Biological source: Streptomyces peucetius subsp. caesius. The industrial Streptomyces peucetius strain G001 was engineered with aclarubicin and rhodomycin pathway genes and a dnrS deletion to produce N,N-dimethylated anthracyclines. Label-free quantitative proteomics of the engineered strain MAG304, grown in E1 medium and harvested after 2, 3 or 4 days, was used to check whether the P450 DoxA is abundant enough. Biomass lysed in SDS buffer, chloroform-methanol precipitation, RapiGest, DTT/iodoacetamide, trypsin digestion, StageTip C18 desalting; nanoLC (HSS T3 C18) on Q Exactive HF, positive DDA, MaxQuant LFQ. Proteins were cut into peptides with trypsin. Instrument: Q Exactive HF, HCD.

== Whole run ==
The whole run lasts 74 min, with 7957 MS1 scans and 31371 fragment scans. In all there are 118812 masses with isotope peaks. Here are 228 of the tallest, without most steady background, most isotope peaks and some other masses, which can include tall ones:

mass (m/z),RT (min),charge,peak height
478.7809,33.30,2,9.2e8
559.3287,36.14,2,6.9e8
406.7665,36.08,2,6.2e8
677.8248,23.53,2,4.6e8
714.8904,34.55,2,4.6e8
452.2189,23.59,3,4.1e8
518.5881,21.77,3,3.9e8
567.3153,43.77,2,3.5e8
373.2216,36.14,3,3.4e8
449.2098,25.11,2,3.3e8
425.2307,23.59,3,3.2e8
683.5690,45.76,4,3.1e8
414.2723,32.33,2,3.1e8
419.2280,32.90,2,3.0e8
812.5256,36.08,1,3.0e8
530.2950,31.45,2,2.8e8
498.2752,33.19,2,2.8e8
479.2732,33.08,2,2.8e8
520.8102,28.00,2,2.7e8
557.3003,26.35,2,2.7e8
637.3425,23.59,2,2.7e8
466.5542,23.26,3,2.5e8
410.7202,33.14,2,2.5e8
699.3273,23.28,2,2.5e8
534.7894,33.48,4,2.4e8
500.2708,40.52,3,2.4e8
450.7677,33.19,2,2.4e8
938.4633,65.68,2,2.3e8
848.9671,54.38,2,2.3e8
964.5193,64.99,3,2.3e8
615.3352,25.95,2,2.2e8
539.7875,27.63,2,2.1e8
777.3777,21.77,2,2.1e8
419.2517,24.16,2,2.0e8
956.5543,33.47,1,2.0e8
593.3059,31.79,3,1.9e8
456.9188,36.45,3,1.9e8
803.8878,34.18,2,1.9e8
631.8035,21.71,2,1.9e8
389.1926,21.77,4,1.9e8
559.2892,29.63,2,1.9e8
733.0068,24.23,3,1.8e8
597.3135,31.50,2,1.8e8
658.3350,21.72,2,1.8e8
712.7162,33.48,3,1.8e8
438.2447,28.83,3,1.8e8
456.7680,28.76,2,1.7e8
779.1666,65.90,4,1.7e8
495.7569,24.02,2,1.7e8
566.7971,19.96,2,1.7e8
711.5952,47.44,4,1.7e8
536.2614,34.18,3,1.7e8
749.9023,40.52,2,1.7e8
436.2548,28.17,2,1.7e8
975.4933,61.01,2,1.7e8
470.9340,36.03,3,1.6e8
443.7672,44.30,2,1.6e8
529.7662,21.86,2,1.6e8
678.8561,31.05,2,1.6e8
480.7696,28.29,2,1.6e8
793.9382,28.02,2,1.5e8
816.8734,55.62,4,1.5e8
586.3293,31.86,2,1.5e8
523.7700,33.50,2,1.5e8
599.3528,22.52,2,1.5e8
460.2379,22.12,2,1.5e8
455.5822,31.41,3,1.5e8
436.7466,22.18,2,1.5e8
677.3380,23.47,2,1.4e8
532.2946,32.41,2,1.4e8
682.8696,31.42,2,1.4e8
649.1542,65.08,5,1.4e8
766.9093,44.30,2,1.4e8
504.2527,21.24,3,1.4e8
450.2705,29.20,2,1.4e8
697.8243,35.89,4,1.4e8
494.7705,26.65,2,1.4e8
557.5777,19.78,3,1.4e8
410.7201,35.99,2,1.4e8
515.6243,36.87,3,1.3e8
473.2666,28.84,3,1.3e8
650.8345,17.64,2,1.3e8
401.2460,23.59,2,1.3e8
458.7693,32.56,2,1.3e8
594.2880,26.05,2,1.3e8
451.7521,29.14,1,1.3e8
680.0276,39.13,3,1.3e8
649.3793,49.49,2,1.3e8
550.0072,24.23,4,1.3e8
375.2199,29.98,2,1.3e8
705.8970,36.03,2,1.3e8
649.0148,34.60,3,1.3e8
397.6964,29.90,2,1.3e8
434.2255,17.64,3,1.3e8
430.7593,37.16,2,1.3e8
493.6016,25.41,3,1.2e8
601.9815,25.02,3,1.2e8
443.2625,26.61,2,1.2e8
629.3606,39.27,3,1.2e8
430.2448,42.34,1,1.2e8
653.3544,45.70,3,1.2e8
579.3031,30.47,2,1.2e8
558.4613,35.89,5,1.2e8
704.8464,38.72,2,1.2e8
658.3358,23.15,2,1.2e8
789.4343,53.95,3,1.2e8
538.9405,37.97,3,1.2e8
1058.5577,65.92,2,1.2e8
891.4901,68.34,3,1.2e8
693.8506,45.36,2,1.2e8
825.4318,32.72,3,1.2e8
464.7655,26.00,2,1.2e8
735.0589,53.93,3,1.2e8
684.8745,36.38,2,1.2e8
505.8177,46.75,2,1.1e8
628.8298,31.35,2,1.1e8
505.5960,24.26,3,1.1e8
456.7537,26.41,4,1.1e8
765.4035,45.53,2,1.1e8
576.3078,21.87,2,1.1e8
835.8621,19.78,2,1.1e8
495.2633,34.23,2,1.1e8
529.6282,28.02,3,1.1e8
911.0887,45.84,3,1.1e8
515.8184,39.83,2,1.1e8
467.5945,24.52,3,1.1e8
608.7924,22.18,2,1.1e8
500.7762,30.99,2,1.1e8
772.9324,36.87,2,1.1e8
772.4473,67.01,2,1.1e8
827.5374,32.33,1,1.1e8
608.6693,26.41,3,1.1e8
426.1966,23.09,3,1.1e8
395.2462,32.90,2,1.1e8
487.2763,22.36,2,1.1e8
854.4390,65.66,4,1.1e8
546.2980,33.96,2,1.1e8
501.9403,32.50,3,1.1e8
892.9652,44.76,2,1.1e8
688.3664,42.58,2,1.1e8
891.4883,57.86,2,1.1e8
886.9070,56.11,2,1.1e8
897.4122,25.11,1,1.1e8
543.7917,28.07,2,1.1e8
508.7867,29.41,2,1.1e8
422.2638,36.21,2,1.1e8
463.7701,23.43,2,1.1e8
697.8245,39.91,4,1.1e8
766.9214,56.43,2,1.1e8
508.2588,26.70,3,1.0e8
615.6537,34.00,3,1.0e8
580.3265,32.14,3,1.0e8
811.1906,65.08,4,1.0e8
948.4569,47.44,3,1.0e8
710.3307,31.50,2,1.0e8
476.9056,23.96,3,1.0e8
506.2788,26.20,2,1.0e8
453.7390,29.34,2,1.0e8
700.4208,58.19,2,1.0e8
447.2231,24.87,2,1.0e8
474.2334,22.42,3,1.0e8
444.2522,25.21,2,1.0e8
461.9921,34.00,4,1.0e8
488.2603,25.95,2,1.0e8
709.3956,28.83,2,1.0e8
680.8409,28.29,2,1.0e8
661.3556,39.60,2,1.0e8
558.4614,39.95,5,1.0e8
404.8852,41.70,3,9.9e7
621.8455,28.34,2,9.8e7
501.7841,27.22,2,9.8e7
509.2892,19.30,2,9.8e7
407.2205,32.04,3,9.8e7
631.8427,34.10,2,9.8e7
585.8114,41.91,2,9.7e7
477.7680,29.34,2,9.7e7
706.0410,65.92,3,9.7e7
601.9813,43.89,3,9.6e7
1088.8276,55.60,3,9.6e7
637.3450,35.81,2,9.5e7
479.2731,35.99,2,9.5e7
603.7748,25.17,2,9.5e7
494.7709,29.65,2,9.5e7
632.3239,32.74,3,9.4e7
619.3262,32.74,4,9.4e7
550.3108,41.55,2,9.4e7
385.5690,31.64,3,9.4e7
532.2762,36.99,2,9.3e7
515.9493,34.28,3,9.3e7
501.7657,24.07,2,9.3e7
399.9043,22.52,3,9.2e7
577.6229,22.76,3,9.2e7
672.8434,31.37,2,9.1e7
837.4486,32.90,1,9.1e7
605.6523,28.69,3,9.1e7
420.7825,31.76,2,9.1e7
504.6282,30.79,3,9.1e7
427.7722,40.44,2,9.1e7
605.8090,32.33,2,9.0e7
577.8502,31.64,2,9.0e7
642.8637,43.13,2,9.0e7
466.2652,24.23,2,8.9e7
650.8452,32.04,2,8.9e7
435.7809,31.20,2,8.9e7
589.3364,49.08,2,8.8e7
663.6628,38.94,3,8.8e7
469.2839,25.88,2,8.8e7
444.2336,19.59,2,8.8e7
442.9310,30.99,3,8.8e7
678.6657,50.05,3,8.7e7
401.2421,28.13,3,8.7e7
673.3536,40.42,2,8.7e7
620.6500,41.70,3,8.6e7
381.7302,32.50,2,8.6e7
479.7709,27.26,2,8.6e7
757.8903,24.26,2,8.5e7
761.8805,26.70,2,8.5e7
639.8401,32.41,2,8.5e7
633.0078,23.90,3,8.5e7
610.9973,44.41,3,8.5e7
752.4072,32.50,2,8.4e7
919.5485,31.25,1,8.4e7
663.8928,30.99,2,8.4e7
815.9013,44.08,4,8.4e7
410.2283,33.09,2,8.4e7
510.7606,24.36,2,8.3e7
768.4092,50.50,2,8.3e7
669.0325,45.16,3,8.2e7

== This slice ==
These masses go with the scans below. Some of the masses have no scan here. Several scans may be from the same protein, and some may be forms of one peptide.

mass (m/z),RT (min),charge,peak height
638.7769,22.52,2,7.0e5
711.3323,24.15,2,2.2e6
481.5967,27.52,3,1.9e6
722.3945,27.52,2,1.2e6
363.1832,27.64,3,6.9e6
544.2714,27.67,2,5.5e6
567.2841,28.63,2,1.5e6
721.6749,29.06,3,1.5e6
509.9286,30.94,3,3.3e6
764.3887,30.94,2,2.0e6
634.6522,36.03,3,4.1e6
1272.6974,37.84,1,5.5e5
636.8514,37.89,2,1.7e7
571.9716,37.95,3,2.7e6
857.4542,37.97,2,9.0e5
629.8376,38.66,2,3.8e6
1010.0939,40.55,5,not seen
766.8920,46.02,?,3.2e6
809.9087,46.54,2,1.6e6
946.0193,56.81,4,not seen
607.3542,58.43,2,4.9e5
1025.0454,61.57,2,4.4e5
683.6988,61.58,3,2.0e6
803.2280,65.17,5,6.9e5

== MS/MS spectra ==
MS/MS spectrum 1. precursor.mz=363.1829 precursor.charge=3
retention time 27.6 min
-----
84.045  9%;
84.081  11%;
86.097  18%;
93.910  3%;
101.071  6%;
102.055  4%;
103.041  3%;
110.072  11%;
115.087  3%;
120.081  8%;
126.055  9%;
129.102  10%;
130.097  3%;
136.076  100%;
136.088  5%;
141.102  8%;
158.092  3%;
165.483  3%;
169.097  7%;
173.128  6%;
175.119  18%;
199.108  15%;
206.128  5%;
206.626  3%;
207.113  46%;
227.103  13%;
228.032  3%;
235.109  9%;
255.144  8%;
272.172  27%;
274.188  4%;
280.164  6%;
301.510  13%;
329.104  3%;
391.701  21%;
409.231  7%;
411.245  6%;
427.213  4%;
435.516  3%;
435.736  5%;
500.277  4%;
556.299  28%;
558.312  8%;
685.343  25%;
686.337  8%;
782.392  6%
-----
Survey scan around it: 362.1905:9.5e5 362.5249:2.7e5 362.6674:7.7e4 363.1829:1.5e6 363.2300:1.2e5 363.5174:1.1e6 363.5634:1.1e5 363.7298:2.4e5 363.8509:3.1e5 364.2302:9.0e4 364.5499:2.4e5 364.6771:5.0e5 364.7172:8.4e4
What each peak is:
84.045 → immonium E-H2O
102.055 → immonium E
110.072 → immonium H
120.081 → immonium F
136.076 → immonium Y
141.102 → int(AP-CO)
158.092 → y1-NH3
169.097 → int(AP)
175.119 → y1
199.108 → int(PE-CO)
207.113 → a2
227.103 → int(PE)
235.109 → b2
255.144 → y2-NH3
272.172 → y2
391.701 → y6++
409.231 → y3
556.299 → y4
685.343 → y5
782.392 → y6
Leading candidate: AYAPEFHPR (0.99)

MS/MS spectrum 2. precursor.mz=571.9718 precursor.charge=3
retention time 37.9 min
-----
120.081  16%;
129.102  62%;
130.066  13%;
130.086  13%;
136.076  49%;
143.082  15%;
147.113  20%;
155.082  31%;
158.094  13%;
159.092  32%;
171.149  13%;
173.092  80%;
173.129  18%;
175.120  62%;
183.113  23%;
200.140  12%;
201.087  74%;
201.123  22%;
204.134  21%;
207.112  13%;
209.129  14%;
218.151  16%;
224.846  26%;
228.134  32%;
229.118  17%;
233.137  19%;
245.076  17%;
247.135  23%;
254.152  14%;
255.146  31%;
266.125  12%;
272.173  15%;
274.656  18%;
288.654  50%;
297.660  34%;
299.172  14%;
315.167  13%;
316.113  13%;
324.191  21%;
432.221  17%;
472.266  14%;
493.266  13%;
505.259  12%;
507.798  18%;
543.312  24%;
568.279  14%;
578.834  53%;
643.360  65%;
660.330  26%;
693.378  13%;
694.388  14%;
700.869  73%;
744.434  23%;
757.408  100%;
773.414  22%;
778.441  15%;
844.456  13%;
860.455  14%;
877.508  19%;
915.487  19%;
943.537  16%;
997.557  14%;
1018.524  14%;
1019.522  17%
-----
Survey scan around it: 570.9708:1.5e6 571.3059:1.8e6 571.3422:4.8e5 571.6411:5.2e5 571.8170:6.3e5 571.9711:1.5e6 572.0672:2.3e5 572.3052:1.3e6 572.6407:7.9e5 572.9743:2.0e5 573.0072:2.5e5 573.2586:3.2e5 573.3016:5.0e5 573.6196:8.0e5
What each peak is:
136.076 → immonium Y
143.082 → int(AA)
158.094 → y1-NH3
173.092 → a2
175.120 → y1
201.087 → b2
201.123 → int(LD-CO)
229.118 → int(LD)
245.076 → int(DE)
255.146 → y2-NH3
272.173 → y2
316.113 → int(DEA)
324.191 → y5++
507.798 → y9++
543.312 → y10++
578.834 → y11++
643.360 → y12++
700.869 → y13++
744.434 → y6
757.408 → y14++
997.557 → y9-NH3
Leading candidate: AELDEAAGGRPVYLPR (0.99)

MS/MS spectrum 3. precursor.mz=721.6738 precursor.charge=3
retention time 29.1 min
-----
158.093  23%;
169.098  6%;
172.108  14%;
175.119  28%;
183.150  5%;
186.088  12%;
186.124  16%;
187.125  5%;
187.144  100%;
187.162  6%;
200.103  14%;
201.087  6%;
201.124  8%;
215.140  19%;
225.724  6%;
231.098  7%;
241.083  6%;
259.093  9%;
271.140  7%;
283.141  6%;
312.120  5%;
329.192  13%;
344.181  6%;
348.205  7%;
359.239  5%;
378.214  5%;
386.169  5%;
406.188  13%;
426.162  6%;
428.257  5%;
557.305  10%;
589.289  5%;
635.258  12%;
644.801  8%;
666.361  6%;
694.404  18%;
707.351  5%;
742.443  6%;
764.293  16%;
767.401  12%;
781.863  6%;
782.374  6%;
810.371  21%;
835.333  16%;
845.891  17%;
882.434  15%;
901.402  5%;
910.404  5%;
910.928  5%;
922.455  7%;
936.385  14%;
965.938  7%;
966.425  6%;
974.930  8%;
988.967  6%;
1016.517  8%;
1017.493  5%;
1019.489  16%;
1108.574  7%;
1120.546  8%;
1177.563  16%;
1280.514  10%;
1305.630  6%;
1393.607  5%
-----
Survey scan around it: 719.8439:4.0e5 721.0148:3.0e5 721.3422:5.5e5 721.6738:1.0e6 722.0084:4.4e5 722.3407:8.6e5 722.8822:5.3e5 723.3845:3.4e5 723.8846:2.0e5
What each peak is:
158.093 → y1-NH3
175.119 → y1
186.088 → int(QG)
187.144 → a2
201.087 → int(EA)
215.140 → b2
231.098 → int(EE-CO)
241.083 → int(EE-H2O)
259.093 → int(EE)
344.181 → b3
359.239 → y3
386.169 → int(GAEQ)
589.289 → y11++
644.801 → y12-NH3++
666.361 → y6
767.401 → y7
781.863 → y15++
810.371 → y16++
845.891 → y17++
882.434 → y8
901.402 → y18-H2O++
910.404 → y18++
965.938 → y19-H2O++
966.425 → y19-NH3++
974.930 → y19++
1019.489 → y9
1120.546 → y10
1177.563 → y11
1305.630 → y12
Leading candidate: TIEEAGGAEQGTHDTSGYLAR (0.99)

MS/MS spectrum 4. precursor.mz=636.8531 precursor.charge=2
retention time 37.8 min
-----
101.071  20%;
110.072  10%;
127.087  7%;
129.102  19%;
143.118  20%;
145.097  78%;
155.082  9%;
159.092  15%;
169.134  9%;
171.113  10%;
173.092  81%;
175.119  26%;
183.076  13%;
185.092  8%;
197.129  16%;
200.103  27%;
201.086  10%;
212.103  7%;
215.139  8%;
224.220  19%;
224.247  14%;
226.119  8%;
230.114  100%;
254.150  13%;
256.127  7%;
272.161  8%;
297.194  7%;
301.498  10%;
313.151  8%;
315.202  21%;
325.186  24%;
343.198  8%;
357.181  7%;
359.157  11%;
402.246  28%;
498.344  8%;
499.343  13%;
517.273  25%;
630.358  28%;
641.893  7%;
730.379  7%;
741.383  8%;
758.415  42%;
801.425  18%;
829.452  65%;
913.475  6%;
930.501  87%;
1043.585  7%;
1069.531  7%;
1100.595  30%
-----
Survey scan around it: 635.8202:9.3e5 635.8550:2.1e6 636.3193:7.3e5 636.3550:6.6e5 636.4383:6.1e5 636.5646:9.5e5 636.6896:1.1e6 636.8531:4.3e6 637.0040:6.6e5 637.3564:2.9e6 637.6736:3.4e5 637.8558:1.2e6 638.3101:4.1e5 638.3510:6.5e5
What each peak is:
101.071 → immonium Q
143.118 → int(GL-CO)
145.097 → a2
155.082 → b2-H2O
171.113 → int(GL)
173.092 → b2
175.119 → y1
197.129 → int(LT-H2O)
200.103 → int(AQ)
212.103 → b3-H2O
215.139 → int(LT)
230.114 → b3
254.150 → int(GLT-H2O)
272.161 → int(GLT)
315.202 → a4
325.186 → b4-H2O
343.198 → b4
402.246 → y3
517.273 → y4
630.358 → y5
741.383 → y6-NH3
758.415 → y6
829.452 → y7
913.475 → y8-NH3
930.501 → y8
1043.585 → y9
Leading candidate: TAGLTAQLDQVR (0.99)

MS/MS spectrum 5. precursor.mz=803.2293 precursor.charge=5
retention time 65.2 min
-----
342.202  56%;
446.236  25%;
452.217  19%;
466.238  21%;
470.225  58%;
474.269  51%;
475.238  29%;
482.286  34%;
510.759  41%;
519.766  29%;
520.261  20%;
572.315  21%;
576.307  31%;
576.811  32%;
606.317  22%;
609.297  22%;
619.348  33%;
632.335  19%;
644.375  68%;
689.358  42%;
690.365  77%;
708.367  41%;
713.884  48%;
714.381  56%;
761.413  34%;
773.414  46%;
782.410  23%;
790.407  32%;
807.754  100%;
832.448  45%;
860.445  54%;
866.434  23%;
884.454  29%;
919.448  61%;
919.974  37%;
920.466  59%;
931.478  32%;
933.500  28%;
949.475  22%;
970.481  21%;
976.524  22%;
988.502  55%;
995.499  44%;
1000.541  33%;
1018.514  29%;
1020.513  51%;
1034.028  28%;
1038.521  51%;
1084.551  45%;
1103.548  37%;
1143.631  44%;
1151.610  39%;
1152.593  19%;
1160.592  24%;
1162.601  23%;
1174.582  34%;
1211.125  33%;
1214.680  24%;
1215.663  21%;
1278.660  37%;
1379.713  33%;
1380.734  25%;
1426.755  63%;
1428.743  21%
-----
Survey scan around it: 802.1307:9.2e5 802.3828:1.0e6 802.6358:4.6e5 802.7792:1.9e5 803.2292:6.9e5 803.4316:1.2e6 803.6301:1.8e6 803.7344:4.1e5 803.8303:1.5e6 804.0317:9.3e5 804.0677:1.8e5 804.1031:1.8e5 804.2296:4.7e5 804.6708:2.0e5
What each peak is:
342.202 → int(LLD)
470.225 → int(PGVTD)
475.238 → b10-H2O++
482.286 → y4
510.759 → b11-H2O++
519.766 → b11++
520.261 → b5-H2O
572.315 → y11++
576.307 → b12++
576.811 → b12++ 13C
609.297 → b6
619.348 → y5
690.365 → b14++
708.367 → b7
713.884 → y14++
714.381 → y14++ 13C
761.413 → y7
773.414 → y15-H2O++
782.410 → y15++
807.754 → y24+++
832.448 → y8
866.434 → b9
884.454 → y17++
919.974 → y18++
933.500 → y9
949.475 → b10-H2O
976.524 → y19++
1020.513 → b11-H2O
1034.028 → y20++
1038.521 → b11
1084.551 → y21++
1143.631 → y11
1151.610 → b12
1162.601 → y23++
1211.125 → y24++
1214.680 → y12
1379.713 → b14
1426.755 → y14
Leading candidate: VDVHSAVGTTALLDLVPGVTDLAGFHPDAPLTAAAHHAVR (0.99)

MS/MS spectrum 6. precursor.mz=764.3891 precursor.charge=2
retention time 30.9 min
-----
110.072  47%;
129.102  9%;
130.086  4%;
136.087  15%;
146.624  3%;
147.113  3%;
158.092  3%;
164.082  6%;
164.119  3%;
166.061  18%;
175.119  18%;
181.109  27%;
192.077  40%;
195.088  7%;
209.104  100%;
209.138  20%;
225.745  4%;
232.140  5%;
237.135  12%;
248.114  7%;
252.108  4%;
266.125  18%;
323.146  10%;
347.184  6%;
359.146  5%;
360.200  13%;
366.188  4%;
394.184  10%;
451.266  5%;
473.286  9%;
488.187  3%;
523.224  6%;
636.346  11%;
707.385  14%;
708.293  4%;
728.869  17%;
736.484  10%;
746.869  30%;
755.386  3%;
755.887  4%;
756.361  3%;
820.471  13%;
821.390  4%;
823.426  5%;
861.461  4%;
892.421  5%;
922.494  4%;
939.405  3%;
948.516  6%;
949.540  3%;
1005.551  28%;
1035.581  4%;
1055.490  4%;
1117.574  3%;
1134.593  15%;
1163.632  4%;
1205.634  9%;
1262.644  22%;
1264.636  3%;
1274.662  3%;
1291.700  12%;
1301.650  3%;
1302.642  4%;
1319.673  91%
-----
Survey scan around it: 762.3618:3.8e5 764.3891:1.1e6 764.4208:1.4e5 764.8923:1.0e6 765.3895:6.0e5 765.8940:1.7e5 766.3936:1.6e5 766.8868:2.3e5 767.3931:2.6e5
What each peak is:
110.072 → immonium H
158.092 → y1-NH3
175.119 → y1
181.109 → a2
195.088 → int(HG)
209.104 → b2
248.114 → b3-H2O
252.108 → int(HGG)
266.125 → b3
323.146 → b4
360.200 → y3
366.188 → a5
394.184 → b5
473.286 → y4
523.224 → b6
636.346 → y5
707.385 → y6
728.869 → y14++
755.386 → precursor-H2O++
755.887 → precursor-H2O++ 13C
820.471 → y7
821.390 → b9
892.421 → b10
1005.551 → y9
1055.490 → b11
1117.574 → y10-NH3
1134.593 → y10
1205.634 → y11
1262.644 → y12
1301.650 → y13-H2O
1302.642 → y13-NH3
1319.673 → y13
Leading candidate: AHGGAEGQLAYIGQR (0.99)

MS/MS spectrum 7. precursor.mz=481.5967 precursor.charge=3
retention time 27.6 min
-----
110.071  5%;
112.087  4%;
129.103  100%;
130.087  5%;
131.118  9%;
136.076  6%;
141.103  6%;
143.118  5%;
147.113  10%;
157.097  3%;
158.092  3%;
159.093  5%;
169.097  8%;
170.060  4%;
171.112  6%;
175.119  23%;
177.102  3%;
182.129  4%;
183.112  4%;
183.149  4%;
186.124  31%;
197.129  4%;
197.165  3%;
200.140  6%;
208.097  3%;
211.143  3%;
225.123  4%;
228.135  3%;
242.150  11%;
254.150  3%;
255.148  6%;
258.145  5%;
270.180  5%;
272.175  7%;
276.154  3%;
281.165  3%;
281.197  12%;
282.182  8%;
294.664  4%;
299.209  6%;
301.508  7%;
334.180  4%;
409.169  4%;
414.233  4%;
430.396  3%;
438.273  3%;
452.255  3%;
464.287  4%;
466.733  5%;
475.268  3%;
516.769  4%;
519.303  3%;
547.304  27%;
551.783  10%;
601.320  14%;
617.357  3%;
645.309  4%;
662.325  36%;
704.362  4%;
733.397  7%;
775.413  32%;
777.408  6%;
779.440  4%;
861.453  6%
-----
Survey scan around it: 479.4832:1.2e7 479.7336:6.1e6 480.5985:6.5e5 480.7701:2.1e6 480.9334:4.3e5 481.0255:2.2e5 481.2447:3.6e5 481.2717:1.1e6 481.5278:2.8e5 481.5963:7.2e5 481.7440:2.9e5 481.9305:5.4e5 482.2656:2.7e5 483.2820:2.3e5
What each peak is:
112.087 → immonium R-NH3
158.092 → y1-NH3
175.119 → y1
225.123 → b2-NH3
242.150 → b2
294.664 → y5++
466.733 → y9++
551.783 → y11++
601.320 → y12++
Leading candidate: LQVAVTGADEAGRR (0.85) / none of these (0.15)

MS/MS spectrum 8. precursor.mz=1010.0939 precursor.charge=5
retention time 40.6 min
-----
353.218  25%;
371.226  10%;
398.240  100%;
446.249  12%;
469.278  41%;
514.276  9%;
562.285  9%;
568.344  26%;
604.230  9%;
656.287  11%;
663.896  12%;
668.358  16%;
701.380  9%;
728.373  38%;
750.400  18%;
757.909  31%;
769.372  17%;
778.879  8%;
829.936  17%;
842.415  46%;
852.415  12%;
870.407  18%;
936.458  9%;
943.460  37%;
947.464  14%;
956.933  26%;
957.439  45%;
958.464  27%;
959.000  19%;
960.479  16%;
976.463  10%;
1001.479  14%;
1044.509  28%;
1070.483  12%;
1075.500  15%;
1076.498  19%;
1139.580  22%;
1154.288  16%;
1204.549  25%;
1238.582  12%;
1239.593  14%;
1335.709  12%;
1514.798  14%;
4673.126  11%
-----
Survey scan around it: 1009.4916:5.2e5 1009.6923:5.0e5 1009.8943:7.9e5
What each peak is: none
Leading candidate: none found

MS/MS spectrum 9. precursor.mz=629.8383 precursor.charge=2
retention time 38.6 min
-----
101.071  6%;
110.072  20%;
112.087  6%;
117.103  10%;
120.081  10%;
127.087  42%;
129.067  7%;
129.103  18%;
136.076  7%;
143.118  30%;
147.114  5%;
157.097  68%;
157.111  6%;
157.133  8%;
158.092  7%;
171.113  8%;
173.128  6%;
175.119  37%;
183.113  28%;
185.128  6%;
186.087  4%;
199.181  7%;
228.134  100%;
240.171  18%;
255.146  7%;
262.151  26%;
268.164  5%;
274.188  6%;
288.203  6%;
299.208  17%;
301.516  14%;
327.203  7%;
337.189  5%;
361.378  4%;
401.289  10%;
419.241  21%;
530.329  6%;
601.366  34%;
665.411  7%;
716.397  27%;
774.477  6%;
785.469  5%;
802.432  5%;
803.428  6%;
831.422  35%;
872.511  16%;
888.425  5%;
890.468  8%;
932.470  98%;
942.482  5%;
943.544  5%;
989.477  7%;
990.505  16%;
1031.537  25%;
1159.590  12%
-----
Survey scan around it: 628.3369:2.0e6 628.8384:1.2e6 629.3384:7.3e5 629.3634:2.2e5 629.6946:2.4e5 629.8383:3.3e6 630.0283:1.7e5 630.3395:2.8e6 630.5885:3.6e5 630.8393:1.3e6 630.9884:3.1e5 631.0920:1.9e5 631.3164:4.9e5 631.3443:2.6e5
What each peak is:
101.071 → int(GA-CO)
112.087 → immonium R-NH3
129.067 → int(GA)
129.103 → a2
143.118 → int(AV-CO)
157.097 → b2
158.092 → y1-NH3
171.113 → int(AV)
175.119 → y1
228.134 → b3
288.203 → y2
299.208 → a4
327.203 → b4
401.289 → y3
530.329 → y4
601.366 → y5
716.397 → y6
831.422 → y7
932.470 → y8
1031.537 → y9
1159.590 → y11
Leading candidate: VGAVTDDAEILR (0.99)

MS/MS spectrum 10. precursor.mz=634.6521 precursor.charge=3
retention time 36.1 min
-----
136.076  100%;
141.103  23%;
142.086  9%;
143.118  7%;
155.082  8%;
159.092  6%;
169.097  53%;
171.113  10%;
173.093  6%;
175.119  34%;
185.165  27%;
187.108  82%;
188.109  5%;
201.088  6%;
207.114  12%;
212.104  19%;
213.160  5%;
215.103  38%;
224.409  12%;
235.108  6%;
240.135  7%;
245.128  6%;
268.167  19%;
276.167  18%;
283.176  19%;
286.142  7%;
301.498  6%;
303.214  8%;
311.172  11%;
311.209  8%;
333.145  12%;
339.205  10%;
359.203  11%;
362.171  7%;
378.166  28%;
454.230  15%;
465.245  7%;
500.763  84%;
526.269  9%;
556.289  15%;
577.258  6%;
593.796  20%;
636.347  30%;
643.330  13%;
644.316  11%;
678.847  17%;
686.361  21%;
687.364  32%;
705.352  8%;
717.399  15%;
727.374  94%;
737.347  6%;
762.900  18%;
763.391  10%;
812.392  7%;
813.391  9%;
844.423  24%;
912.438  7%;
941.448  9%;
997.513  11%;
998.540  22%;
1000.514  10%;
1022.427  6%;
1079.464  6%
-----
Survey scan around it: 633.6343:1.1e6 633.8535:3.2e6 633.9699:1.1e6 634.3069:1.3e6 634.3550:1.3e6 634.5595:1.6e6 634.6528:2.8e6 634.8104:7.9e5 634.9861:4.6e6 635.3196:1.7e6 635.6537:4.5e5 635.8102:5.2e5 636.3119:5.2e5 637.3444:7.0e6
What each peak is: none
Leading candidate: unassigned

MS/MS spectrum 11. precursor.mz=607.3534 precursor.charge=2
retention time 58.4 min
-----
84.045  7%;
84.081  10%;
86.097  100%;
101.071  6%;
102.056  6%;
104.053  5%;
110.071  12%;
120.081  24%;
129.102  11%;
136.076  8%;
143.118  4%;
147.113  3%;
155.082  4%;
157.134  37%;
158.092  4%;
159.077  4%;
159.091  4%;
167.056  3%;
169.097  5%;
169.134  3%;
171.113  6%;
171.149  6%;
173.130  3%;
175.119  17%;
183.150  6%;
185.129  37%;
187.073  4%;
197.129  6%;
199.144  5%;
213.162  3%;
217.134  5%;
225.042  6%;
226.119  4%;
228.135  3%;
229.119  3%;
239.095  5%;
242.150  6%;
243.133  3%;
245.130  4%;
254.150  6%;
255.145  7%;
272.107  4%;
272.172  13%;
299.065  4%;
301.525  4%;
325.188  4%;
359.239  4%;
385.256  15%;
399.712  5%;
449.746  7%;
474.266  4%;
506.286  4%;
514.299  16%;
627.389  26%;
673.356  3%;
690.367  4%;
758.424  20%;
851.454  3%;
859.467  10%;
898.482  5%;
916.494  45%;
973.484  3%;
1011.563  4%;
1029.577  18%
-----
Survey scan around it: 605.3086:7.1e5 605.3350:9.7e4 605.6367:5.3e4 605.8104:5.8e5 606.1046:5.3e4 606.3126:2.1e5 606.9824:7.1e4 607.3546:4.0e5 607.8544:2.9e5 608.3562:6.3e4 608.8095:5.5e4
What each peak is:
84.045 → immonium E-H2O
86.097 → immonium L/I
102.056 → immonium E
104.053 → immonium M
143.118 → int(LG-CO)
157.134 → a2
158.092 → y1-NH3
159.077 → int(GT)
171.113 → int(LG)
175.119 → y1
185.129 → b2
242.150 → int(ALG)
243.133 → int(IE)
245.130 → int(MI)
255.145 → y2-NH3
272.172 → y2
385.256 → y3
449.746 → y8-H2O++
506.286 → y9-H2O++
514.299 → y4
627.389 → y5
758.424 → y6
859.467 → y7
898.482 → y8-H2O
916.494 → y8
1011.563 → y9-H2O
1029.577 → y9
Leading candidate: LALGTMIELPR (0.70) / LAIGTMIELPR (0.30)

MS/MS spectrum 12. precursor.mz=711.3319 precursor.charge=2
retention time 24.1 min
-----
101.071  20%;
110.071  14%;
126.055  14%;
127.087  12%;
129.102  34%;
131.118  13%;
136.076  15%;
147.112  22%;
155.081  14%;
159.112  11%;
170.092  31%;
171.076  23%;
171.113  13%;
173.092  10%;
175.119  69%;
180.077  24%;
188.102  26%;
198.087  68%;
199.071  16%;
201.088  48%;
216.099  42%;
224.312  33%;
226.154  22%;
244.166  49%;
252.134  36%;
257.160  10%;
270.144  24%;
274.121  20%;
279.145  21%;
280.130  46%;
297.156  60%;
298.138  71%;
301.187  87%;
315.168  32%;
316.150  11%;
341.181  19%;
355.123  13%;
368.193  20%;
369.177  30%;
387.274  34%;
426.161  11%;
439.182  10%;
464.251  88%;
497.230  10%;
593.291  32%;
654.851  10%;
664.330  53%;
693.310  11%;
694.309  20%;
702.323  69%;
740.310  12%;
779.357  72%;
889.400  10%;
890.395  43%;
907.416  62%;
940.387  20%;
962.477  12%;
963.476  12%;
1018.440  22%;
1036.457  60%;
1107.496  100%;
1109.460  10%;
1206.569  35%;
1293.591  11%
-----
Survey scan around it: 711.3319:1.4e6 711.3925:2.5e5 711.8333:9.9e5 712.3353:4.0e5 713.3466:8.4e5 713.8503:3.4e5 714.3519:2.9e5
What each peak is:
101.071 → a1
127.087 → int(GP-CO)
129.102 → y1-H2O
136.076 → immonium Y
147.112 → y1
155.081 → int(GP)
171.113 → int(VA)
173.092 → int(AE-CO)
188.102 → a2
198.087 → b2-H2O
199.071 → b2-NH3
201.088 → int(AE)
216.099 → b2
226.154 → y2-H2O
244.166 → y2
297.156 → b3-H2O
298.138 → b3-NH3
301.187 → y3
315.168 → b3
368.193 → b4-H2O
369.177 → b4-NH3
464.251 → y4
497.230 → b5-H2O
593.291 → y5
664.330 → y6
702.323 → precursor-H2O++
779.357 → y7
889.400 → y8-H2O
890.395 → y8-NH3
907.416 → y8
1018.440 → y9-H2O
1036.457 → y9
1107.496 → y10
1206.569 → y11
1293.591 → y12
Leading candidate: QSVAEQDAEYGPK (0.99)

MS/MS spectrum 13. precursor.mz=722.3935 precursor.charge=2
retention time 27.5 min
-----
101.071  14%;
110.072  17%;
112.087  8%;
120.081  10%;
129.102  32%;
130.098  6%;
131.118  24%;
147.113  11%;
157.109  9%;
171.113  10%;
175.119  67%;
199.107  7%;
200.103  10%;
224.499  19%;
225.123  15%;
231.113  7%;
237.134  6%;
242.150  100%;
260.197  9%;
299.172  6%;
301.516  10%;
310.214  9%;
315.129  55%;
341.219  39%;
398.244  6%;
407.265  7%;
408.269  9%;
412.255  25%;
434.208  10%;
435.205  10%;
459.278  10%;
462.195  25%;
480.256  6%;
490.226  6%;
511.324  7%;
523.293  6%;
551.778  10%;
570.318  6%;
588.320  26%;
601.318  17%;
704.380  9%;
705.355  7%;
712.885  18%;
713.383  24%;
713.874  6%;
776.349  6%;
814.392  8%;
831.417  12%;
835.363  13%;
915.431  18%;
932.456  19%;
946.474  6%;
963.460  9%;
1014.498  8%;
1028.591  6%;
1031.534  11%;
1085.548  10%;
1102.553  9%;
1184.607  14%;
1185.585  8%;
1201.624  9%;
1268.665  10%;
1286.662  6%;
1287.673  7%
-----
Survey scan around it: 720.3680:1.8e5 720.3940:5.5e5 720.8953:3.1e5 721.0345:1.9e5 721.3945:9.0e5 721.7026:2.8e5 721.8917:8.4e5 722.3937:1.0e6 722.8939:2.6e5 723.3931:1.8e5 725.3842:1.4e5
What each peak is:
101.071 → immonium Q
112.087 → immonium R-NH3
157.109 → y1-H2O
171.113 → int(VA)
175.119 → y1
225.123 → b2-NH3
242.150 → b2
299.172 → int(QVA)
341.219 → b3
412.255 → b4
459.278 → y4
511.324 → b5
551.778 → y11++
570.318 → y5-H2O
588.320 → y5
601.318 → y12++
712.885 → precursor-H2O++
713.383 → precursor-NH3++
814.392 → y8-NH3
831.417 → y8
915.431 → y9-NH3
932.456 → y9
1014.498 → y10-NH3
1031.534 → y10
1085.548 → y11-NH3
1102.553 → y11
1184.607 → y12-NH3
1201.624 → y12
1268.665 → b13
Leading candidate: LQVAVTGADEAGRR picked at isotope +1 (0.99)

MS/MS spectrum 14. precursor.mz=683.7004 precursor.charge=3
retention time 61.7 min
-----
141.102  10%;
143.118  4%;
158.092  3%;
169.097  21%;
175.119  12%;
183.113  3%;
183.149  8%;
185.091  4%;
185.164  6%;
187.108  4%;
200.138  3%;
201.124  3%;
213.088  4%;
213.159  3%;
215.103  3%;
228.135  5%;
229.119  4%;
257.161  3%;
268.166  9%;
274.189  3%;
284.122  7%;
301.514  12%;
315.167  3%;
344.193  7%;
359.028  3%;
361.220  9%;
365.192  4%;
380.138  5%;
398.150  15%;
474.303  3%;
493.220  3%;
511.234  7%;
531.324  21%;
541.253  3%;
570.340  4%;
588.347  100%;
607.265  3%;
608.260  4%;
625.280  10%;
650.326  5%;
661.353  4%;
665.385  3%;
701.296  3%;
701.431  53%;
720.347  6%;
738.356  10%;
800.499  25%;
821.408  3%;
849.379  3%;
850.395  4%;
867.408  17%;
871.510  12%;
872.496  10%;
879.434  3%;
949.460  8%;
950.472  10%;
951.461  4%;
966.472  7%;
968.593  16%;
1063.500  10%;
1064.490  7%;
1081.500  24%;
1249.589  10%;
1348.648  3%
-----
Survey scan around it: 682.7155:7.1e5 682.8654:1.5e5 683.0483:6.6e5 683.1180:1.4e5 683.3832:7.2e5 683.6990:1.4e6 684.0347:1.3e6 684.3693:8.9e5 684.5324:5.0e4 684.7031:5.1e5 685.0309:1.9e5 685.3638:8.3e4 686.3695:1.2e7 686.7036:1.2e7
What each peak is:
141.102 → int(PA-CO)
158.092 → y1-NH3
169.097 → int(PA)
175.119 → y1
183.113 → int(IS-H2O)
185.091 → int(DP-CO)
185.164 → int(VL-CO)
187.108 → int(SV)
200.138 → int(LN-CO)
201.124 → int(IS)
213.088 → int(DP)
213.159 → int(VL)
215.103 → int(VD)
228.135 → int(LN)
229.119 → int(EV)
257.161 → y2-NH3
268.166 → int(PAV)
274.189 → y2
284.122 → int(DPA)
315.167 → int(GGIS)
344.193 → y3-NH3
361.220 → y3
365.192 → int(HLN)
380.138 → b3-H2O
398.150 → b3
474.303 → y4
493.220 → b4-H2O
511.234 → b4
531.324 → y5
541.253 → b9++
570.340 → y6-H2O
588.347 → y6
607.265 → b5-H2O
625.280 → b5
701.431 → y7
720.347 → b6-H2O
738.356 → b6
800.499 → y8
867.408 → b7
966.472 → b8
968.593 → y10
1063.500 → b9-H2O
1081.500 → b9
1249.589 → b11
1348.648 → b12
Leading candidate: EMHLNLEVDPAVLGGISVR (0.99)

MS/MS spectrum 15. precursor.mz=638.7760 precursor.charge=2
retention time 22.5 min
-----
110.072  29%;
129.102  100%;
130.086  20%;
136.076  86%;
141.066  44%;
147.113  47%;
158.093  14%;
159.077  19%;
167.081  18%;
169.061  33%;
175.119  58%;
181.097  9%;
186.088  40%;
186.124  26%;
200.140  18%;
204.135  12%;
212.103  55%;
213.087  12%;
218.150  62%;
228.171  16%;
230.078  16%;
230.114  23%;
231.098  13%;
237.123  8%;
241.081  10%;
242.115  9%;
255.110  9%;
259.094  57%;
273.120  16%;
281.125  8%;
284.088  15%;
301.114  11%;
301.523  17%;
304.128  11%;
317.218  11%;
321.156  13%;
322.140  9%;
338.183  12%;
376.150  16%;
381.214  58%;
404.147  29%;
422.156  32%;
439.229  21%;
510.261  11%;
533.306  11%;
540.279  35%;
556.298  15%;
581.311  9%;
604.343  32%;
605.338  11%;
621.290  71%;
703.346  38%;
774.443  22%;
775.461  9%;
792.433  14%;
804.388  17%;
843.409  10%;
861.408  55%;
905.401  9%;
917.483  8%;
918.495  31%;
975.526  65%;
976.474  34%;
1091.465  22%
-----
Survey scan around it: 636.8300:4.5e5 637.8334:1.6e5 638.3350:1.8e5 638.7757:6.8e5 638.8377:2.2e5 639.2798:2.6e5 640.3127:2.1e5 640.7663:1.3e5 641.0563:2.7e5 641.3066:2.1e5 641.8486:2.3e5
What each peak is:
136.076 → immonium Y
158.093 → a2
169.061 → b2-NH3
175.119 → y1
186.088 → b2
273.120 → a3
284.088 → b3-NH3
301.114 → b3
304.128 → int(GTY-H2O)
321.156 → y2-NH3
322.140 → int(GTY)
338.183 → y2
439.229 → y3
540.279 → y4
703.346 → y5
804.388 → y6
843.409 → y7-H2O
861.408 → y7
1091.465 → y9
Leading candidate: ANDDGTYTTYR (0.99)

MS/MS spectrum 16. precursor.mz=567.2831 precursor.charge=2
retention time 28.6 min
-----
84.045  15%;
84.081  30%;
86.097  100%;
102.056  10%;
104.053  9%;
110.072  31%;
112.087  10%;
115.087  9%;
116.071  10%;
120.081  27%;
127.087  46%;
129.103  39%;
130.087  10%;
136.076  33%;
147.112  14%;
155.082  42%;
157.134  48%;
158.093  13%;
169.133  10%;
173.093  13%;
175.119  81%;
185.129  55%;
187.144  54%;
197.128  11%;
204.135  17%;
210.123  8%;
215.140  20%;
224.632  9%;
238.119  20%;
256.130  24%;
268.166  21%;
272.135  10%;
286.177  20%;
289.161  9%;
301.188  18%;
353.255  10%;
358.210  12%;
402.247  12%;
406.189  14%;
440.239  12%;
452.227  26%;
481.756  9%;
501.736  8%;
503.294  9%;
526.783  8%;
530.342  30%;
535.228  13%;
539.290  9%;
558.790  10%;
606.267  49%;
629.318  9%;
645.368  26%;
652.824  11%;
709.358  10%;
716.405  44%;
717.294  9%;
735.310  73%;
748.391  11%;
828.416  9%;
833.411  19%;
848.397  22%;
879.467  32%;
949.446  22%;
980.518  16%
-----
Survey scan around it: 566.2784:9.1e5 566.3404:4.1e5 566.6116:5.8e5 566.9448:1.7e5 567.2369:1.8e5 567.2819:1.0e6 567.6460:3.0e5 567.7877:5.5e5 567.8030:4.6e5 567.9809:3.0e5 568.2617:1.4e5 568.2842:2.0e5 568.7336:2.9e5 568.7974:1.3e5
What each peak is:
84.045 → immonium E-H2O
86.097 → immonium L/I
102.056 → immonium E
112.087 → immonium R-NH3
157.134 → a2
158.093 → y1-NH3
175.119 → y1
185.129 → b2
268.166 → b3-H2O
286.177 → b3
406.189 → y3
501.736 → y9-H2O++
535.228 → y4
606.267 → y5
717.294 → y6-H2O
735.310 → y6
848.397 → y7
949.446 → y8
Leading candidate: LATLEAEC(cam)AR (0.90)
Apparently also in the isolation window: RAGIAC(cam)FGPGK (2+), giving y1 147.112, y2 204.135, y3 301.188, y4 358.210, b6 629.318, b8 833.411

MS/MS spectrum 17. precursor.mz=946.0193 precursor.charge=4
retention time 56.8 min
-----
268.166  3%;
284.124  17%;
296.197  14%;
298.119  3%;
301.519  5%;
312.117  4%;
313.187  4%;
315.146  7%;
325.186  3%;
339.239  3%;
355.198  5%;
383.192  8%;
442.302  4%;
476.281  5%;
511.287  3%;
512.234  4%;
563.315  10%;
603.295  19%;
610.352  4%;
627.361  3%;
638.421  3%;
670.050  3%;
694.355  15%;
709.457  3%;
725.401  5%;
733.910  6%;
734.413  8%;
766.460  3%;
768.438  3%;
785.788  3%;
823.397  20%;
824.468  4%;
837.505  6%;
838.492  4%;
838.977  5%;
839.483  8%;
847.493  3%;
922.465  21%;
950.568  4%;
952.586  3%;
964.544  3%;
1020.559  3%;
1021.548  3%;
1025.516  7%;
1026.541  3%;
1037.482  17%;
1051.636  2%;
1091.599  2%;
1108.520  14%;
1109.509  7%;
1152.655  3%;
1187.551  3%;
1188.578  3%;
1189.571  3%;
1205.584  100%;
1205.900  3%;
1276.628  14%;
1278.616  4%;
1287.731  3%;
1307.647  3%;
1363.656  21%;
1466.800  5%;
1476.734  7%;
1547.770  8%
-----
What each peak is:
268.166 → int(PVA)
284.124 → int(PAD)
296.197 → b3-H2O
313.187 → int(QIA)
315.146 → int(WQ)
339.239 → int(PLK)
383.192 → int(PVAD)
442.302 → b4
476.281 → y4
511.287 → int(PVADK)
512.234 → int(PADVE)
563.315 → y5
603.295 → y11++
610.352 → int(PVADKV)
638.421 → b6
694.355 → y6
709.457 → b7
725.401 → b14-NH3++
733.910 → b14++
734.413 → b14++ 13C
766.460 → int(PLKWQI)
768.438 → b21+++
823.397 → y7
838.977 → b16++
839.483 → b16++ 13C
922.465 → y8
952.586 → b9
1037.482 → y9
1051.636 → b10
1108.520 → y10
1187.551 → y11-H2O
1188.578 → y11-NH3
1189.571 → y11-NH3 13C
1205.584 → y11
1276.628 → y12
1287.731 → b24++
1363.656 → y13
1466.800 → b14
1476.734 → y14
1547.770 → y15
Leading candidate: ITVKPVADKVTEGQPLKWQIALSAPADVEMSSTLR picked at isotope +2 (0.98)

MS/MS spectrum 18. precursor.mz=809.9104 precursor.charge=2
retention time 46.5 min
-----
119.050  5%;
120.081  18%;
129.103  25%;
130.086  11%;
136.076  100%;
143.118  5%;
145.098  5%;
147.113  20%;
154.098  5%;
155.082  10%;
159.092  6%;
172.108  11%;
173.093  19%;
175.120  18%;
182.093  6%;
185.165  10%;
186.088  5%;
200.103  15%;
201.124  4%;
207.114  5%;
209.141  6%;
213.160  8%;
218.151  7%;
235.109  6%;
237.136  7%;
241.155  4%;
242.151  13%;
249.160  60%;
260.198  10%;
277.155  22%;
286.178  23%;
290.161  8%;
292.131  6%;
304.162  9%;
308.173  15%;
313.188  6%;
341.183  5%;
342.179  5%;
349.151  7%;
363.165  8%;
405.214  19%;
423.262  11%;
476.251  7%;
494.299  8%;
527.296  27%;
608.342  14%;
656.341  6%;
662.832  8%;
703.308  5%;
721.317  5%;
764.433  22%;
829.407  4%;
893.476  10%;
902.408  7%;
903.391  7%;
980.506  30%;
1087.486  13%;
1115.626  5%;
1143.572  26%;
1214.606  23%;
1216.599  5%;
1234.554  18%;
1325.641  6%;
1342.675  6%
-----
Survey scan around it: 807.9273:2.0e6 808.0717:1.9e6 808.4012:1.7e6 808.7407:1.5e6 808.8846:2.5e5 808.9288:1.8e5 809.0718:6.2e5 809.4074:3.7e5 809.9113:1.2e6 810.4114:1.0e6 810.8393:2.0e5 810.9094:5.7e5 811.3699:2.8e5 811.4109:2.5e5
What each peak is:
129.103 → y1-H2O
130.086 → y1-NH3
136.076 → immonium Y
147.113 → y1
172.108 → int(QA-CO)
186.088 → int(NA)
200.103 → int(QA)
207.114 → int(AY-CO)
235.109 → int(AY)
242.151 → int(LQ)
249.160 → a2
260.198 → y2
277.155 → b2
313.188 → int(LQA)
342.179 → int(GVNA)
349.151 → int(NAY)
363.165 → int(QAY)
405.214 → b3
423.262 → y3
476.251 → b4
494.299 → y4
608.342 → y5
662.832 → y12-H2O++
764.433 → y7
893.476 → y8
980.506 → y9
1143.572 → y10
1214.606 → y11
1325.641 → y12-NH3
1342.675 → y12
Leading candidate: YLQAYSEGVNAYLK (0.99)

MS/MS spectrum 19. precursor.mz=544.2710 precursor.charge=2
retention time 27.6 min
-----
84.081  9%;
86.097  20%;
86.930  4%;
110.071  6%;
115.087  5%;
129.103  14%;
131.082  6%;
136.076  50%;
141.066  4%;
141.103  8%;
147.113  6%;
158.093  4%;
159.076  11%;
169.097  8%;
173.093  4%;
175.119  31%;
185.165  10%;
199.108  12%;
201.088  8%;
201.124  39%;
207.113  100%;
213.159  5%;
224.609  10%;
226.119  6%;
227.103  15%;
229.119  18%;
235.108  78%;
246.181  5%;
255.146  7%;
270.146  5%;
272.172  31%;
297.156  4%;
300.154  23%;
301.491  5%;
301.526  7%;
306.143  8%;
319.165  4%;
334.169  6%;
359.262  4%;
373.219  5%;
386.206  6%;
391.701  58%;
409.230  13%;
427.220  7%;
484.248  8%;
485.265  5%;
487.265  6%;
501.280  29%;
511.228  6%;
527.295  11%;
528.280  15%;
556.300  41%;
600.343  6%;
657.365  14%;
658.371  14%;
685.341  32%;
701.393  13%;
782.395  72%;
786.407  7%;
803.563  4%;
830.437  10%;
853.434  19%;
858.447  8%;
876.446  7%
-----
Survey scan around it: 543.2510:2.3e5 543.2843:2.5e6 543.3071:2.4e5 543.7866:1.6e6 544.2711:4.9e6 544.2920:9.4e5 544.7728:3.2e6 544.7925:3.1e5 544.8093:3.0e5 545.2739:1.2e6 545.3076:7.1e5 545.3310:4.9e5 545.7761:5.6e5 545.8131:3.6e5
The same neutral mass as scan 1, in a different charge state and at about the same time. Recurring here: scan 1's b2, y1, y2, y3, y4, y5, y6 and y6++.
What each peak is:
110.071 → immonium H
136.076 → immonium Y
141.103 → int(AP-CO)
158.093 → y1-NH3
169.097 → int(AP)
175.119 → y1
199.108 → int(PE-CO)
207.113 → a2
227.103 → int(PE)
235.108 → b2
255.146 → y2-NH3
272.172 → y2
306.143 → b3
334.169 → y5-H2O++
391.701 → y6++
409.230 → y3
427.220 → y7++
511.228 → int(PEFH)
556.300 → y4
685.341 → y5
782.395 → y6
853.434 → y7
Leading candidate: AYAPEFHPR (0.99)

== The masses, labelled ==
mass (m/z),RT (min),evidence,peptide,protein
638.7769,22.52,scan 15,ANDDGTYTTYR,-
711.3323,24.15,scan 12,QSVAEQDAEYGPK,-
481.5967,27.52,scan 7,LQVAVTGADEAGRR,-
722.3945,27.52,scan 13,LQVAVTGADEAGRR picked at isotope +1,-
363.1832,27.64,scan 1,AYAPEFHPR,-
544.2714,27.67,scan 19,AYAPEFHPR,-
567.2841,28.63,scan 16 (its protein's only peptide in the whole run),LATLEAEC(cam)AR,VOC family protein (A0ABY6II99) (rests on one peptide)
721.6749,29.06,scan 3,TIEEAGGAEQGTHDTSGYLAR,-
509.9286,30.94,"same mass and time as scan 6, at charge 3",AHGGAEGQLAYIGQR,-
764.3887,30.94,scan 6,AHGGAEGQLAYIGQR,-
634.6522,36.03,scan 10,unknown,-
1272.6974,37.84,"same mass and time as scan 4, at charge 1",TAGLTAQLDQVR,-
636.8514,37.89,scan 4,TAGLTAQLDQVR,-
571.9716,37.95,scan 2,AELDEAAGGRPVYLPR,-
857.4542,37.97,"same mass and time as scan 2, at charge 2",AELDEAAGGRPVYLPR,-
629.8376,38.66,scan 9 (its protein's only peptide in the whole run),VGAVTDDAEILR,Molybdopterin molybdenumtransferase (A0ABY6I9M8) (rests on one peptide)
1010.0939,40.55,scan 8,unknown,-
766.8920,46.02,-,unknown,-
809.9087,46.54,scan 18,YLQAYSEGVNAYLK,-
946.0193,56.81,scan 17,ITVKPVADKVTEGQPLKWQIALSAPADVEMSSTLR picked at isotope +2,-
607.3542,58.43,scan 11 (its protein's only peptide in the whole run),LALGTMIELPR (I or L uncertain),ppdK (rests on one peptide)
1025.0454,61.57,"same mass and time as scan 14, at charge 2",EMHLNLEVDPAVLGGISVR,-
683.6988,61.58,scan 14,EMHLNLEVDPAVLGGISVR,-
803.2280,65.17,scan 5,VDVHSAVGTTALLDLVPGVTDLAGFHPDAPLTAAAHHAVR,-